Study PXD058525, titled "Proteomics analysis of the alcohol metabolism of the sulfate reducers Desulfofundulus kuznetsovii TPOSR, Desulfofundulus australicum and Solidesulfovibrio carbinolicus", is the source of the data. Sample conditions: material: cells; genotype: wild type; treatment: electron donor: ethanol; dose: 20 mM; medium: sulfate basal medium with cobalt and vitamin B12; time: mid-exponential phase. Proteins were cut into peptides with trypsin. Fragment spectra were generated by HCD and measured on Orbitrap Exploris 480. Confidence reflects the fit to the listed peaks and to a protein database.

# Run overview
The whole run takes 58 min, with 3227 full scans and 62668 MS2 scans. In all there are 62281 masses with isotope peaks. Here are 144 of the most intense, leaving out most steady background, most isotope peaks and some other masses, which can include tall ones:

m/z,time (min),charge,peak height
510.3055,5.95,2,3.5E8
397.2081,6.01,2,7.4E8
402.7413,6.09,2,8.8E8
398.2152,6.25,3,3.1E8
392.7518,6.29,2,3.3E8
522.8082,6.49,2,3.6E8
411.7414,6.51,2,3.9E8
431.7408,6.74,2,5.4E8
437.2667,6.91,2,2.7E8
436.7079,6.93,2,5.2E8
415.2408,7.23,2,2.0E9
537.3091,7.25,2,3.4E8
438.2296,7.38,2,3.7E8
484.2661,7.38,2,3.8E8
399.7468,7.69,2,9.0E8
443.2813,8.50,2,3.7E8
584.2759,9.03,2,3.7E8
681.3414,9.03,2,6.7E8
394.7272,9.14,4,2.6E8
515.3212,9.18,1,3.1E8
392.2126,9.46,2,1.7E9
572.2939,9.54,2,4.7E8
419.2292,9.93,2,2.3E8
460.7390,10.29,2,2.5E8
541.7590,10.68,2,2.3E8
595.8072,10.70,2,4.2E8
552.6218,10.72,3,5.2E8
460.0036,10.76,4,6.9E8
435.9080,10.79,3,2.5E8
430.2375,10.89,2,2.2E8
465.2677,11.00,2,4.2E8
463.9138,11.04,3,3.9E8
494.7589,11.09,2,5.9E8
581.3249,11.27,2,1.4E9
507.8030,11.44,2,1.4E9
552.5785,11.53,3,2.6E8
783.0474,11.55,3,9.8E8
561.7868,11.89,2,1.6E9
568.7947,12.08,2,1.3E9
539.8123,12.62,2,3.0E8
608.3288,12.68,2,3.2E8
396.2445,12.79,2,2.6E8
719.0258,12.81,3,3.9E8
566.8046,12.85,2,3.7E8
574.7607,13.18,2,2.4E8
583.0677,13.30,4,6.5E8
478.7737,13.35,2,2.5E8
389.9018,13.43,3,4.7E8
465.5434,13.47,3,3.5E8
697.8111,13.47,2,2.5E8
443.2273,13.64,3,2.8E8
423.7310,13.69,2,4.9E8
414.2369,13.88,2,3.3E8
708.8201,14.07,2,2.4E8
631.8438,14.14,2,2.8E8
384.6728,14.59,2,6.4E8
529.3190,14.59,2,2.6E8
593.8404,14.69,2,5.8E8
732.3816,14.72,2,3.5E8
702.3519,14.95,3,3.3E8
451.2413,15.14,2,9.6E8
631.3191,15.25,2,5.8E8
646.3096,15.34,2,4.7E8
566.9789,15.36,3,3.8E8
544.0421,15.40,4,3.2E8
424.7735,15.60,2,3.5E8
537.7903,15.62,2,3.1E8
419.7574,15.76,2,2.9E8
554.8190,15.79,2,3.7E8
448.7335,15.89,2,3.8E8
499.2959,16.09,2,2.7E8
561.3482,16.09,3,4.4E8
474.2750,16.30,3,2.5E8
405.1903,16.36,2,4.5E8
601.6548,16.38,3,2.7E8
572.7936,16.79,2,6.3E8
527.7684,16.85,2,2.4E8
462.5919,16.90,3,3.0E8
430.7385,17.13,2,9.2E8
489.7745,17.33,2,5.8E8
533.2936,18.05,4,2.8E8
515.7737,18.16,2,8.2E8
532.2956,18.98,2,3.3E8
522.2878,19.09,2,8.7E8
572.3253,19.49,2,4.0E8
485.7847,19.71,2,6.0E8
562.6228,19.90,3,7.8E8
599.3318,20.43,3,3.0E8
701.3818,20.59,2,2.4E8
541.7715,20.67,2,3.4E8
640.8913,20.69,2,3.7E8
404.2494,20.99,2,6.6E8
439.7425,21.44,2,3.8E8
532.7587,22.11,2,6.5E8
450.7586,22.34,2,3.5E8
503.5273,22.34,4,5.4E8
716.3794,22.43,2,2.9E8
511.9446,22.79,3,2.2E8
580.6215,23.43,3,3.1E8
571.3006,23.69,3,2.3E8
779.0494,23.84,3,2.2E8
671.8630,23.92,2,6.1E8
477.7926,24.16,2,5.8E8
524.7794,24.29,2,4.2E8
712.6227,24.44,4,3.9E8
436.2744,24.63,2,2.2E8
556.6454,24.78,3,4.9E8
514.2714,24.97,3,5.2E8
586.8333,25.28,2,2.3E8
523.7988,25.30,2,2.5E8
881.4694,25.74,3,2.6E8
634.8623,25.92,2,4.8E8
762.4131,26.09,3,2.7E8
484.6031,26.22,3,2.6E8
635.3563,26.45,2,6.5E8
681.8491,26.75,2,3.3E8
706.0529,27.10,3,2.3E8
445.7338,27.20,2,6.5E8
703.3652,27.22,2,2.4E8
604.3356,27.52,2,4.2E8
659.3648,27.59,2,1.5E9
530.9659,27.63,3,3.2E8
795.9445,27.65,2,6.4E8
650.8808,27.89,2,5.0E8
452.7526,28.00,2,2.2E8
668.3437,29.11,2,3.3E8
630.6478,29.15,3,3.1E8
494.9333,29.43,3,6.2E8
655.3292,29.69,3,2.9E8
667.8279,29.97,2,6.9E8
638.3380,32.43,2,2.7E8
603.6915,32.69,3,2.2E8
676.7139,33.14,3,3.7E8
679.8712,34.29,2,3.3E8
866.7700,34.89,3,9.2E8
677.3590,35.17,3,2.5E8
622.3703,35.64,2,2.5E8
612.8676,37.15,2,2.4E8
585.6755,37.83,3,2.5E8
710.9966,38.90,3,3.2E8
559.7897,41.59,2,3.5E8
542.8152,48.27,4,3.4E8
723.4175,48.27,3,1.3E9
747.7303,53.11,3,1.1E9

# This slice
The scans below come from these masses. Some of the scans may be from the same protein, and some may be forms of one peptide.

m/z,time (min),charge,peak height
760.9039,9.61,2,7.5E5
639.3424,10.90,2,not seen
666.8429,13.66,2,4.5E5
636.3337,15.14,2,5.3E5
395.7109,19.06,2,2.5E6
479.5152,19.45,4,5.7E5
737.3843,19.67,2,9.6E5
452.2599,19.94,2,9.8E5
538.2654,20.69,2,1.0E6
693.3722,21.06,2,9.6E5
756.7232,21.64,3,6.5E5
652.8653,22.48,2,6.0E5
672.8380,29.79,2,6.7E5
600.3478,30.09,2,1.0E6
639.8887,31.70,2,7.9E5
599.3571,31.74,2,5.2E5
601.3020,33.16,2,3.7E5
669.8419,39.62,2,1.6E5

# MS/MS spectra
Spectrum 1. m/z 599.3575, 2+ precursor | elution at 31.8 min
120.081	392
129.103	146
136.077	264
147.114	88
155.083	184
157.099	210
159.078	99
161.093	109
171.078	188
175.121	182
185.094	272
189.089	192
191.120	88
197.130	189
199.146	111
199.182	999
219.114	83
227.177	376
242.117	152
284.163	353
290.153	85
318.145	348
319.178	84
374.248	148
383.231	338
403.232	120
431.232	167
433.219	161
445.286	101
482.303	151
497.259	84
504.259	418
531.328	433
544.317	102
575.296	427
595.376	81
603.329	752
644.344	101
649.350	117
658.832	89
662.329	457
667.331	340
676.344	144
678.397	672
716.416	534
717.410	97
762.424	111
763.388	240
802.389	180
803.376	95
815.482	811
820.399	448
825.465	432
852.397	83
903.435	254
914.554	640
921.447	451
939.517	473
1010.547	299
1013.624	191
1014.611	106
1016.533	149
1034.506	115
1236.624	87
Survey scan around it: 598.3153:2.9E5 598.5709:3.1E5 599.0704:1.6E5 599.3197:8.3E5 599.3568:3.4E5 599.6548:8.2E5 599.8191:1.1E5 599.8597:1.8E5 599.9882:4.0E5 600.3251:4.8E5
Fragment assignments: 175.121: y1 | 603.329: y5 | 716.416: y6 | 815.482: y7 | 914.554: y8 | 1013.624: y9 | 185.094: b2 | 284.163: b3 | 383.231: b4 | 482.303: b5 | 157.099: a2 | 120.081: immonium F
Suggested sequence: SPVVVLPSFPR
ID confidence: 99%
From: Alpha-2-macroglobulin (C3Y92_07020, A0A4P6HJG3, Solidesulfovibrio carbinolicus)
Probably mixed in: LIFAPGYLTGTSAANSGR, charge 3, m/z 599.32; its peaks: 227.177: b2 | 319.178: y3 | 374.248: b3 | 433.219: y4 | 445.286: b4 | 504.259: y5 | 575.296: y6 | 662.329: y7 | 762.424: b7 | 820.399: y9 | 921.447: y10

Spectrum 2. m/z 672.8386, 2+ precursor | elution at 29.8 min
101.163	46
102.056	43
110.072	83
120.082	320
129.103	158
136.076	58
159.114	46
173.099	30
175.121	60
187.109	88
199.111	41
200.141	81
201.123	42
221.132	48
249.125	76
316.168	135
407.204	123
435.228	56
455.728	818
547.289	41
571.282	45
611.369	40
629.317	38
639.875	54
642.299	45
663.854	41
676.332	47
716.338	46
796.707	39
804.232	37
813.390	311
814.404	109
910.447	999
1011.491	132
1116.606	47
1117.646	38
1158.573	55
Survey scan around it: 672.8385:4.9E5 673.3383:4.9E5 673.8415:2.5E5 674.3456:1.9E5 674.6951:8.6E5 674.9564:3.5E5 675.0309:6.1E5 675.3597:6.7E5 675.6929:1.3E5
Fragment assignments: 175.121: y1 | 716.338: y6 | 813.390: y7 | 407.204: y7^2+ | 910.447: y8 | 455.728: y8^2+ | 1011.491: y9 | 1158.573: y10 | 187.109: b2 | 435.228: b4 | 629.317: b6 | 571.282: y10-17^2+ | 316.168: b3-18 | 159.114: a2 | 199.111: int. TP | 221.132: int. FT-28 | 249.125: int. FT | 120.082: immonium F | 136.076: immonium Y
Suggested sequence: VSFTPPSFGSYR
ID confidence: 99%
From: Alpha-2-macroglobulin (C3Y92_07020, A0A4P6HJG3, Solidesulfovibrio carbinolicus)

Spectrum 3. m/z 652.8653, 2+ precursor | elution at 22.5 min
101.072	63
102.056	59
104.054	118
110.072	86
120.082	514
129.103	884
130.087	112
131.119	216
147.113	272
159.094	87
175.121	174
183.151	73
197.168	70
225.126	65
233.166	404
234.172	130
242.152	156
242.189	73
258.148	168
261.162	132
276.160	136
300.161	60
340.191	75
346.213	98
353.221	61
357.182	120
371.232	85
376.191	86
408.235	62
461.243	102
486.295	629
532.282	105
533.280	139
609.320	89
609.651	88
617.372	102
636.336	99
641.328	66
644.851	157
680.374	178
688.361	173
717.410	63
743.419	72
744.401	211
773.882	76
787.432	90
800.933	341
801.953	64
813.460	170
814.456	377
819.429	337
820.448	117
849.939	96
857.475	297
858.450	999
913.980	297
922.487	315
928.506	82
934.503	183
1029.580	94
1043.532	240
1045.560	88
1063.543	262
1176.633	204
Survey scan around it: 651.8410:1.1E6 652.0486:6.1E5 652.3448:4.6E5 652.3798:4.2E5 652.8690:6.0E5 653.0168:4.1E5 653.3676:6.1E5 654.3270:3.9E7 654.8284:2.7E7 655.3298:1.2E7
Fragment assignments: 147.113: y1 | 276.160: y2 | 486.295: y4 | 688.361: y6 | 787.432: y7 | 934.503: y8 | 1063.543: y9 | 532.282: y9^2+ | 1176.633: y10 | 242.189: b2 | 371.232: b3 | 617.372: b5 | 819.429: b7 | 1029.580: b9 | 129.103: y1-18 | 130.087: y1-17 | 258.148: y2-18 | 353.221: b3-18 | 340.191: int. PIE | 102.056: immonium E | 120.082: immonium F
Suggested sequence: KLEFVSDPIEK
ID confidence: 99%
From: Alpha-2-macroglobulin (C3Y92_07020, A0A4P6HJG3, Solidesulfovibrio carbinolicus)
Probably mixed in: FLDNPALADGAAK, charge 2, m/z 651.84; its peaks: 261.162: b2 | 346.213: y4 | 376.191: b3 | 461.243: y5 | 813.460: y9

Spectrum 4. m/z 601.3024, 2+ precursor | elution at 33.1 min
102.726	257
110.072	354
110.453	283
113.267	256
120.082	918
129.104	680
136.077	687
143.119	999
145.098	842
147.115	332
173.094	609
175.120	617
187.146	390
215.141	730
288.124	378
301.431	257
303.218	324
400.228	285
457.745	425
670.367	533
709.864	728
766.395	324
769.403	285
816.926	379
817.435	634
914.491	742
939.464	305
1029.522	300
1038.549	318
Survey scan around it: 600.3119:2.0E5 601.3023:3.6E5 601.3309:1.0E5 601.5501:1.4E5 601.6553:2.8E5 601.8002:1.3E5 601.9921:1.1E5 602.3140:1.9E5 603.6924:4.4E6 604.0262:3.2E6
Fragment assignments: 147.115: y1 | 670.367: y6 | 817.435: y7 | 914.491: y8 | 457.745: y8^2+ | 1029.522: y9 | 173.094: b2 | 288.124: b3 | 129.104: y1-18 | 145.098: a2 | 120.082: immonium F | 136.077: immonium Y
Suggested sequence: TADPFAAFYAK
ID confidence: 99%
From: Alpha-2-macroglobulin (C3Y92_07020, A0A4P6HJG3, Solidesulfovibrio carbinolicus)

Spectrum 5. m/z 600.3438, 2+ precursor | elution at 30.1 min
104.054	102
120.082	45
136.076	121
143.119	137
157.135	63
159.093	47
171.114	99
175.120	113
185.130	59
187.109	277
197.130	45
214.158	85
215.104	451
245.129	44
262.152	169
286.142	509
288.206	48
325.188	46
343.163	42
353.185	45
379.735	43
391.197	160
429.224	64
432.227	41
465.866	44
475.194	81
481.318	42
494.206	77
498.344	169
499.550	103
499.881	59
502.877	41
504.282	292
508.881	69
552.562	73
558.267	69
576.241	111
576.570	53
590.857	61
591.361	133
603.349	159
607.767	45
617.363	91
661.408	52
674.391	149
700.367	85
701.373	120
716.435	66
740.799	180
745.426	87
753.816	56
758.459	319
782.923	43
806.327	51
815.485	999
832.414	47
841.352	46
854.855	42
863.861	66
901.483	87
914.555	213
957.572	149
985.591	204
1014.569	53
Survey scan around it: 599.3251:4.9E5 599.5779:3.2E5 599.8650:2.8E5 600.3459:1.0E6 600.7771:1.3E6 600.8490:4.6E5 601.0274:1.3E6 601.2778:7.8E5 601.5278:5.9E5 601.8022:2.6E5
Fragment assignments: 175.120: y1 | 288.206: y2 | 498.344: y4 | 661.408: y5 | 758.459: y6 | 379.735: y6^2+ | 815.485: y7 | 914.555: y8 | 985.591: y9 | 215.104: b2 | 286.142: b3 | 481.318: y4-17 | 187.109: a2 | 143.119: int. VA-28 | 171.114: int. VA | 325.188: int. AVGP | 136.076: immonium Y
Suggested sequence: DVAVGPYPLIR
ID confidence: 99%
From: Alpha-2-macroglobulin (C3Y92_07020, A0A4P6HJG3, Solidesulfovibrio carbinolicus)

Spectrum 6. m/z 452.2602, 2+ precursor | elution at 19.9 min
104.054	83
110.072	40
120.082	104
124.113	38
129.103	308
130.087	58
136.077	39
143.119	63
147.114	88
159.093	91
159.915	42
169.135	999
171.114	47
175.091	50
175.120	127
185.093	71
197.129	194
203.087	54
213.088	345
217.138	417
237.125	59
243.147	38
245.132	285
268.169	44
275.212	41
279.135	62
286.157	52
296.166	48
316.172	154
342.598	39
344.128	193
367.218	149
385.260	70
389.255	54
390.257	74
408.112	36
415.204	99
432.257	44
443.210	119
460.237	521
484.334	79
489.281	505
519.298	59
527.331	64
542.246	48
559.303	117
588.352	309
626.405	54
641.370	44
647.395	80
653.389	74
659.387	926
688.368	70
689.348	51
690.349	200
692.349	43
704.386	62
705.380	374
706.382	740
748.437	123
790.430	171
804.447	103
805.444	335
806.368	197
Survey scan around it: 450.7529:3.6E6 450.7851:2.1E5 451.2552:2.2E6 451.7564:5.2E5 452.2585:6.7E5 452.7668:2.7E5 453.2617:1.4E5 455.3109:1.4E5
Fragment assignments: 175.120: y1 | 432.257: y4 | 489.281: y5 | 588.352: y6 | 659.387: y7 | 790.430: y8 | 245.132: b2 | 316.172: b3 | 641.370: y7-18 | 217.138: a2 | 104.054: immonium M
Suggested sequence: LMAVGLSGR
ID confidence: 99%
From: Alpha-2-macroglobulin (C3Y92_07020, A0A4P6HJG3, Solidesulfovibrio carbinolicus)

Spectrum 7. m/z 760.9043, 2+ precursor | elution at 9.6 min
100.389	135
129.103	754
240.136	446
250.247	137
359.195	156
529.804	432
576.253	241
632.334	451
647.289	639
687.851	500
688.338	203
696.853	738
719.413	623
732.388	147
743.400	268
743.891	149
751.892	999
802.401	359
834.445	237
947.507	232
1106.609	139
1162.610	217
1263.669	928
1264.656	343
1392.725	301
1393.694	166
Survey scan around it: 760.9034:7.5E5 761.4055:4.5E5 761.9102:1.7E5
Fragment assignments: 719.413: y6 | 834.445: y7 | 947.507: y8 | 1162.610: y11 | 1263.669: y12 | 632.334: y12^2+ | 1392.725: y13 | 696.853: y13^2+ | 359.195: b3 | 802.401: b8 | 687.851: b13^2+ | 129.103: y1-18 | 688.338: y13-17^2+ | 240.136: b2-18 | 751.892: p-18^2+
Suggested sequence: KETGGTLDSTLRDK
ID confidence: 99%
From: Alpha-2-macroglobulin (C3Y92_07020, A0A4P6HJG3, Solidesulfovibrio carbinolicus)

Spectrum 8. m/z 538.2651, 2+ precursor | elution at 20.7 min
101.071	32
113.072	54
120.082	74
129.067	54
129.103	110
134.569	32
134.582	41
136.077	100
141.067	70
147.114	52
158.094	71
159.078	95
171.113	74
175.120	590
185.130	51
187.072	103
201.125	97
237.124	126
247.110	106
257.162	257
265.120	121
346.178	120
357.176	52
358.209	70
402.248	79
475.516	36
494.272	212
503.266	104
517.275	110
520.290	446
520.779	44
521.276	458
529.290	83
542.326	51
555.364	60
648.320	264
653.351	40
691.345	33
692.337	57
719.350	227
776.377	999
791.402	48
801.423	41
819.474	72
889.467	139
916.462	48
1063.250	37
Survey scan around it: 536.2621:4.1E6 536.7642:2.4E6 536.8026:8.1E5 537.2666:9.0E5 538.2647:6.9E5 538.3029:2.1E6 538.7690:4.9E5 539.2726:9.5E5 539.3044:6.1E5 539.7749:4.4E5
Fragment assignments: 175.120: y1 | 402.248: y3 | 517.275: y4 | 648.320: y5 | 719.350: y6 | 776.377: y7 | 889.467: y8 | 187.072: b2 | 357.176: b4 | 158.094: y1-17 | 159.078: a2 | 101.071: int. GA-28 | 129.067: int. GA | 171.113: int. IG
Suggested sequence: ADIGAMDNLR
ID confidence: 99%
From: Alpha-2-macroglobulin (C3Y92_07020, A0A4P6HJG3, Solidesulfovibrio carbinolicus)

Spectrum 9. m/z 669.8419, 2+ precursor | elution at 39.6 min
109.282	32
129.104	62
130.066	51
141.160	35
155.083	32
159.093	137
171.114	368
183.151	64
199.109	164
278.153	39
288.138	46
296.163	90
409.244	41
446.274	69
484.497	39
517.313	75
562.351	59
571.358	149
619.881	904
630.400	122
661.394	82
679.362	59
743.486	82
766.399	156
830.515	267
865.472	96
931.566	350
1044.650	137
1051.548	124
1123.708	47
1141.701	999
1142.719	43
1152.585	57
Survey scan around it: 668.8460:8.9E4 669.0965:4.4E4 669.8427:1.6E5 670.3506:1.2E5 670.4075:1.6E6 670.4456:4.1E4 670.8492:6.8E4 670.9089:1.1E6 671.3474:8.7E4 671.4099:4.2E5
Fragment assignments: 679.362: y5 | 766.399: y6 | 865.472: y7 | 1051.548: y8 | 1152.585: y9 | 288.138: b2 | 159.093: immonium W
Suggested sequence: WTWVSPYMLR
ID confidence: 90%
From: Alpha-2-macroglobulin (C3Y92_07020, A0A4P6HJG3, Solidesulfovibrio carbinolicus)
Probably mixed in: TPPLTSILAGITR, charge 2, m/z 670.41; its peaks: 199.109: b2 | 296.163: b3 | 446.274: y4 | 517.313: y5 | 630.400: y6 | 743.486: y7 | 830.515: y8 | 931.566: y9 | 1044.650: y10 | 1141.701: y11

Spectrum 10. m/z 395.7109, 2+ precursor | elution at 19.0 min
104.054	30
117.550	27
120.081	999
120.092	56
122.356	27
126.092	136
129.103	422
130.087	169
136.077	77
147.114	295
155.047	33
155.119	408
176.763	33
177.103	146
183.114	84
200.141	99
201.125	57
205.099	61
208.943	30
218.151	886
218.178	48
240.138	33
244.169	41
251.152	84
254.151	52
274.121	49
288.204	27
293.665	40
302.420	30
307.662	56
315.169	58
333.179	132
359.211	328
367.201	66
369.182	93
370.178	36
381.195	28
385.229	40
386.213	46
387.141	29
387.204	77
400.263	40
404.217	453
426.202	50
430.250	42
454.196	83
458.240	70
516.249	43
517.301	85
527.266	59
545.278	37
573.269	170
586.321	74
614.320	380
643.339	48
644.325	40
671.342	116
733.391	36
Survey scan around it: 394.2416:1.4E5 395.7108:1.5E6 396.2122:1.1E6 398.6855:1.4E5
Fragment assignments: 147.114: y1 | 218.151: y2 | 333.179: y3 | 404.217: y4 | 201.125: b2 | 387.204: b3 | 458.240: b4 | 573.269: b5 | 129.103: y1-18 | 130.087: y1-17 | 200.141: y2-18 | 315.169: y3-18 | 183.114: b2-18 | 359.211: a3 | 430.250: a4 | 545.278: a5
Suggested sequence: SLWADAK
ID confidence: 99%
From: Adenine-specific DNA-methyltransferase (SAMN02745218_01024, A0A1M4XB33, Desulfofundulus australicus)

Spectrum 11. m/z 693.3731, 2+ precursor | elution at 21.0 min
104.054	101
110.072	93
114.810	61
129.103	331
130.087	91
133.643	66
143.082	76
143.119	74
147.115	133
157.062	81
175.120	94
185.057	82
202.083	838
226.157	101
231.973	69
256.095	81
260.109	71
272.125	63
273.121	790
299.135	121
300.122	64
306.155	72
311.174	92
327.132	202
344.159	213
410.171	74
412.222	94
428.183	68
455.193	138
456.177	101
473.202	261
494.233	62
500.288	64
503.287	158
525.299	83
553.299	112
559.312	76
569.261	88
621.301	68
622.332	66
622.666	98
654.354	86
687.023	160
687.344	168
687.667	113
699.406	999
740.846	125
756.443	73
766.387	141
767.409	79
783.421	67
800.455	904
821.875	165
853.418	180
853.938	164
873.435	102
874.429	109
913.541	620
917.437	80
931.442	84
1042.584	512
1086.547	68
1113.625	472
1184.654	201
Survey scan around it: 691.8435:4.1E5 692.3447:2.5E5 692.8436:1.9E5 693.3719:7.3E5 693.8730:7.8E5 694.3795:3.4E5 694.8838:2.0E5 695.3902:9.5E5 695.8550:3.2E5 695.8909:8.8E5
Fragment assignments: 147.115: y1 | 503.287: y4 | 699.406: y6 | 800.455: y7 | 913.541: y8 | 1042.584: y9 | 1113.625: y10 | 1184.654: y11 | 202.083: b2 | 273.121: b3 | 344.159: b4 | 473.202: b5 | 687.344: b7 | 129.103: y1-18 | 130.087: y1-17 | 783.421: y7-17 | 185.057: b2-17 | 256.095: b3-17 | 327.132: b4-17 | 455.193: b5-18 | 456.177: b5-17 | 569.261: b6-17 | 766.387: b8-18 | 143.082: int. AA | 272.125: int. AAE | 311.174: int. PVN | 412.222: int. TPVN | 553.299: int. PVNLE
Suggested sequence: SNAAEITPVNLEK
ID confidence: 99%
From: Alpha-2-macroglobulin (C3Y92_07020, A0A4P6HJG3, Solidesulfovibrio carbinolicus)

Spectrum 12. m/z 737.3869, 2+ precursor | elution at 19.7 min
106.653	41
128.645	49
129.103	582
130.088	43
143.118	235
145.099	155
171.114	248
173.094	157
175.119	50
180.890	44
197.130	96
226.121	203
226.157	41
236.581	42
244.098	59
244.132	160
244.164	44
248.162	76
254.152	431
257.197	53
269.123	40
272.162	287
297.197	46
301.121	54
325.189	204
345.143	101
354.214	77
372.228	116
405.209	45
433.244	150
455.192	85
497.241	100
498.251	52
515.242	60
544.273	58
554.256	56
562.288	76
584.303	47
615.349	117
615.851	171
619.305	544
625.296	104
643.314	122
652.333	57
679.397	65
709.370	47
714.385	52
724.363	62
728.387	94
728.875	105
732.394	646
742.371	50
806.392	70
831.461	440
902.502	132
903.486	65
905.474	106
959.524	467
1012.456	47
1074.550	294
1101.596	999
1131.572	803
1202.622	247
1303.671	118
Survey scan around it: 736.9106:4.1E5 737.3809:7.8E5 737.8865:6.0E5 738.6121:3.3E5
Fragment assignments: 248.162: y2 | 433.244: y4 | 562.288: y5 | 619.305: y6 | 732.394: y7 | 831.461: y8 | 902.502: y9 | 959.524: y10 | 1074.550: y11 | 1131.572: y12 | 1202.622: y13 | 1303.671: y14 | 652.333: y14^2+ | 171.114: b2 | 272.162: b3 | 515.242: b6 | 643.314: b8 | 742.371: b9 | 129.103: y1-18 | 130.088: y1-17 | 544.273: y5-18 | 714.385: y7-18 | 254.152: b3-18 | 325.189: b4-18 | 497.241: b6-18 | 554.256: b7-18 | 625.296: b8-18 | 724.363: b9-18 | 143.118: a2 | 244.164: a3 | 728.387: p-18^2+ | 728.875: p-17^2+ | 145.099: int. TA-28 | 173.094: int. TA | 345.143: int. TAGD
Suggested sequence: GLTAGDGAVLGENATK
ID confidence: 99%
From: Alpha-2-macroglobulin (C3Y92_07020, A0A4P6HJG3, Solidesulfovibrio carbinolicus)

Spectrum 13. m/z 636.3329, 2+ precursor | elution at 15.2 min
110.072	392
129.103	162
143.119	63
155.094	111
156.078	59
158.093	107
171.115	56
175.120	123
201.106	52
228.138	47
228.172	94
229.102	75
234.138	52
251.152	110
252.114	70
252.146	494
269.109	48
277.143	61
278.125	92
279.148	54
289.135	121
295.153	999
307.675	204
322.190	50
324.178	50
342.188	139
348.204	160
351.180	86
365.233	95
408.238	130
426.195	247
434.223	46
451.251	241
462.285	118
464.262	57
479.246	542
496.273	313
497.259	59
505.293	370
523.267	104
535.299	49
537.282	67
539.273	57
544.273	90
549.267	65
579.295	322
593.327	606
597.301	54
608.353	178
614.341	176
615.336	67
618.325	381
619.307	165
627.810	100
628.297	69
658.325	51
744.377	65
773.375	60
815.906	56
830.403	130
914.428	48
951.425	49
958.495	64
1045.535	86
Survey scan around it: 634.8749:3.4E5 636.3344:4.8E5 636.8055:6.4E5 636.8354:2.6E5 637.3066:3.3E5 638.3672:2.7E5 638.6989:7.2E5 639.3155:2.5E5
Fragment assignments: 175.120: y1 | 614.341: y5 | 171.115: b2 | 228.138: b3 | 658.325: b7 | 549.267: b11^2+ | 158.093: y1-17 | 597.301: y5-17 | 914.428: y8-17 | 143.119: a2 | 627.810: p-17^2+
Suggested sequence: VAGLAMDPERGR
ID confidence: 45%
From: Alpha-2-macroglobulin (C3Y92_07020, A0A4P6HJG3, Solidesulfovibrio carbinolicus), if the peptide is right

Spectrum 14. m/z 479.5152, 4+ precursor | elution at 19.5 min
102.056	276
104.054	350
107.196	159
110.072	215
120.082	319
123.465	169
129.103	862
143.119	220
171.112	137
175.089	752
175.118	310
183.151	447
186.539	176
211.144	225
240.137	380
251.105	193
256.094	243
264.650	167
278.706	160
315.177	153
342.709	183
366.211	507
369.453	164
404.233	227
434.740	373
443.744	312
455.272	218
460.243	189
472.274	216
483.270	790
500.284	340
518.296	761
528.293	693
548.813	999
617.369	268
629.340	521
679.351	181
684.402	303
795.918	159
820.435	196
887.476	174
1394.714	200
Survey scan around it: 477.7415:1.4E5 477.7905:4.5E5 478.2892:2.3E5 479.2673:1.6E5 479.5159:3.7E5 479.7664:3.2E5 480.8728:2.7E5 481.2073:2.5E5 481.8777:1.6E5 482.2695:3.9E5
Fragment assignments: 175.118: y1 | 528.293: y4 | 264.650: y4^2+ | 629.340: y5 | 315.177: y5^2+ | 443.744: y7^2+ | 500.284: y8^2+ | 548.813: y9^2+ | 366.211: y9^3+ | 518.296: b4 | 617.369: b5 | 434.740: y7-18^2+ | 183.151: int. PI-28 | 211.144: int. PI | 102.056: immonium E | 120.082: immonium F
Suggested sequence: KLEFVSDPIEKTPQQR
ID confidence: 99%
From: Alpha-2-macroglobulin (C3Y92_07020, A0A4P6HJG3, Solidesulfovibrio carbinolicus)

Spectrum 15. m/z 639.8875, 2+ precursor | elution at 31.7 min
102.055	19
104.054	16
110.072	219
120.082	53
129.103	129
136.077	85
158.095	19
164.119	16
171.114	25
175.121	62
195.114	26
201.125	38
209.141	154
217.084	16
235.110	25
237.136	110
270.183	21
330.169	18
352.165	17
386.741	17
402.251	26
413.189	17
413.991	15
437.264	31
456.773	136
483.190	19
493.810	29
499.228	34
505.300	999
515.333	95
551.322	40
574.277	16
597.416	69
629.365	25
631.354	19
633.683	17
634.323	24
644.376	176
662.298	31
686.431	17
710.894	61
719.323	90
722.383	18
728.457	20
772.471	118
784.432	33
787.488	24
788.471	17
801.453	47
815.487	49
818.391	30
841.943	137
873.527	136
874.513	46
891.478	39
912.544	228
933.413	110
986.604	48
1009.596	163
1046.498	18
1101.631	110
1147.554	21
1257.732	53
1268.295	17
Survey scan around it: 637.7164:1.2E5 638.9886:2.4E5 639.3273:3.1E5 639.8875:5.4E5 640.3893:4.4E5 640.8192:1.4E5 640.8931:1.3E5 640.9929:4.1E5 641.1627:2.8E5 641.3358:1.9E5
Fragment assignments: 175.121: y1 | 597.416: y5 | 728.457: y6 | 815.487: y7 | 912.544: y8 | 456.773: y8^2+ | 1009.596: y9 | 505.300: y9^2+ | 171.114: b2 | 270.183: b3 | 551.322: b6 | 158.095: y1-17 | 195.114: int. PP | 413.189: int. PPSM | 104.054: immonium M
Suggested sequence: LGVPPSMPVLIR
ID confidence: 99%
From: Alpha-2-macroglobulin (C3Y92_07020, A0A4P6HJG3, Solidesulfovibrio carbinolicus)

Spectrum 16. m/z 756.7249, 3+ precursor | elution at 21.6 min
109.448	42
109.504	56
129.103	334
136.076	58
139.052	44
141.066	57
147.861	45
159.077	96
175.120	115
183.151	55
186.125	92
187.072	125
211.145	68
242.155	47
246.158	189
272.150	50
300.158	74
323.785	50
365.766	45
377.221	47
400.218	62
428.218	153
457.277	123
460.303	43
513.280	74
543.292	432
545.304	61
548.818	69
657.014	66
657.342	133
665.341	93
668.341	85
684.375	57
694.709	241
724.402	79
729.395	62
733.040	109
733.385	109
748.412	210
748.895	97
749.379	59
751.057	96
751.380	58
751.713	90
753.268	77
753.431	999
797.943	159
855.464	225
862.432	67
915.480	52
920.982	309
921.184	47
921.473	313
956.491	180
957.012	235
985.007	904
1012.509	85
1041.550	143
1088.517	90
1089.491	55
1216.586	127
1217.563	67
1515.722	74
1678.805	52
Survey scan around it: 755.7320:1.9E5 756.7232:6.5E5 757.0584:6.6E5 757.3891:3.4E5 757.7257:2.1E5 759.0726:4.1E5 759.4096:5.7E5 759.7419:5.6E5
Fragment assignments: 175.120: y1 | 246.158: y2 | 543.292: y5 | 272.150: y5^2+ | 753.431: y7 | 377.221: y7^2+ | 548.818: y11^2+ | 684.375: y13^2+ | 797.943: y15^2+ | 855.464: y16^2+ | 920.982: y17^2+ | 956.491: y18^2+ | 985.007: y19^2+ | 1041.550: y20^2+ | 733.040: y21^3+ | 187.072: b2 | 300.158: b3 | 428.218: b5 | 1515.722: b15 | 159.077: a2 | 751.057: p-17^3+ | 183.151: int. PL-28 | 186.125: int. GK | 211.145: int. PL
Suggested sequence: ADIGAMDNLRDASGKPLPAEAR
ID confidence: 99%
From: Alpha-2-macroglobulin (C3Y92_07020, A0A4P6HJG3, Solidesulfovibrio carbinolicus)

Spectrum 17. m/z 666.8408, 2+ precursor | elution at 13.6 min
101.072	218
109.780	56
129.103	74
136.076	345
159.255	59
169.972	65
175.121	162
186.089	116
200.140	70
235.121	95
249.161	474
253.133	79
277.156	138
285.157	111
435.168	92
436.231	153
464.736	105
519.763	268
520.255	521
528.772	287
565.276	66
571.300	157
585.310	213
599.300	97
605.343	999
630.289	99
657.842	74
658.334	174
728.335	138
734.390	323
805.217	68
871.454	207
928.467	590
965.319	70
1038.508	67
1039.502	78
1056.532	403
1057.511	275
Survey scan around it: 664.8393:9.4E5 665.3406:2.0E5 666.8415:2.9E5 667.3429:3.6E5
Fragment assignments: 175.121: y1 | 605.343: y5 | 734.390: y6 | 871.454: y7 | 436.231: y7^2+ | 928.467: y8 | 464.736: y8^2+ | 1056.532: y9 | 528.772: y9^2+ | 585.310: y10^2+ | 277.156: b2 | 599.300: b5 | 728.335: b6 | 1038.508: y9-18 | 1039.502: y9-17 | 519.763: y9-18^2+ | 520.255: y9-17^2+ | 249.161: a2 | 571.300: a5 | 657.842: p-18^2+ | 658.334: p-17^2+ | 186.089: int. QG | 101.072: immonium Q | 136.076: immonium Y
Suggested sequence: YIQGHEPGLYR
ID confidence: 99%
From: Alpha-2-macroglobulin (C3Y92_07020, A0A4P6HJG3, Solidesulfovibrio carbinolicus)

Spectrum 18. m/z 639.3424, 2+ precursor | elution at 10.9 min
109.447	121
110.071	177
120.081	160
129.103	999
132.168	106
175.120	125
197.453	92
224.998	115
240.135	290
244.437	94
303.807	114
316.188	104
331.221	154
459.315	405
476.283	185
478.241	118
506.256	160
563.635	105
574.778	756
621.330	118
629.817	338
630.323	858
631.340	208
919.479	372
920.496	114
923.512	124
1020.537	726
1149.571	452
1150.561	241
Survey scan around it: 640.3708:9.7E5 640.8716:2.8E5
Against scan 7, the neutral mass is about 243.12 Da lighter. Shifted by that mass: scan 7's y6 to 476.283 (y4 here), y11 to 919.479 (y9 here), y12 to 1020.537 (y10 here).
Fragment assignments: 175.120: y1 | 476.283: y4 | 919.479: y9 | 1020.537: y10 | 1149.571: y11 | 240.135: b2-18 | 630.323: p-18^2+
Suggested sequence: KETGGTLDSTLR
ID confidence: 90%
From: Alpha-2-macroglobulin (C3Y92_07020, A0A4P6HJG3, Solidesulfovibrio carbinolicus)

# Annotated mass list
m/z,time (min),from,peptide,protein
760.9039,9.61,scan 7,KETGGTLDSTLRDK,Alpha-2-macroglobulin (A0A4P6HJG3)
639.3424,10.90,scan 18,KETGGTLDSTLR,Alpha-2-macroglobulin (A0A4P6HJG3)
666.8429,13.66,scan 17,YIQGHEPGLYR,Alpha-2-macroglobulin (A0A4P6HJG3)
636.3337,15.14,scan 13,VAGLAMDPERGR (only a guess),"Alpha-2-macroglobulin (A0A4P6HJG3), if the peptide is right"
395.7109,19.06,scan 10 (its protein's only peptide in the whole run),SLWADAK,Adenine-specific DNA-methyltransferase (A0A1M4XB33) (rests on one peptide)
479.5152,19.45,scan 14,KLEFVSDPIEKTPQQR,Alpha-2-macroglobulin (A0A4P6HJG3)
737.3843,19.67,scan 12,GLTAGDGAVLGENATK,Alpha-2-macroglobulin (A0A4P6HJG3)
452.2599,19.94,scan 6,LMAVGLSGR,Alpha-2-macroglobulin (A0A4P6HJG3)
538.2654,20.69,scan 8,ADIGAMDNLR,Alpha-2-macroglobulin (A0A4P6HJG3)
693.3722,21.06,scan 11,SNAAEITPVNLEK,Alpha-2-macroglobulin (A0A4P6HJG3)
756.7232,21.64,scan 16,ADIGAMDNLRDASGKPLPAEAR,Alpha-2-macroglobulin (A0A4P6HJG3)
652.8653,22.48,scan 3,KLEFVSDPIEK,Alpha-2-macroglobulin (A0A4P6HJG3)
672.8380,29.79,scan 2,VSFTPPSFGSYR,Alpha-2-macroglobulin (A0A4P6HJG3)
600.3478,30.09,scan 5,DVAVGPYPLIR,Alpha-2-macroglobulin (A0A4P6HJG3)
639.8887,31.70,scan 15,LGVPPSMPVLIR,Alpha-2-macroglobulin (A0A4P6HJG3)
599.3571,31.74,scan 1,SPVVVLPSFPR,Alpha-2-macroglobulin (A0A4P6HJG3)
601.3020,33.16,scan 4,TADPFAAFYAK,Alpha-2-macroglobulin (A0A4P6HJG3)
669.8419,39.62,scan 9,WTWVSPYMLR,Alpha-2-macroglobulin (A0A4P6HJG3)

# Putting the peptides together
- Scans 1, 2, 3, 4, 5, 6, 7, 8, 9, 11, 12, 14, 15, 16, 17 and 18: 16 peptides of Alpha-2-macroglobulin (C3Y92_07020, A0A4P6HJG3, Solidesulfovibrio carbinolicus). These scans cover residues 120-129, 235-250, 355-370, 459-482, 633-644, 916-927, 1105-1115, 1195-1203, 1216-1226, 1351-1361, 1502-1523 and 1554-1567 of its 1834 residues. Scan 13 may belong here too.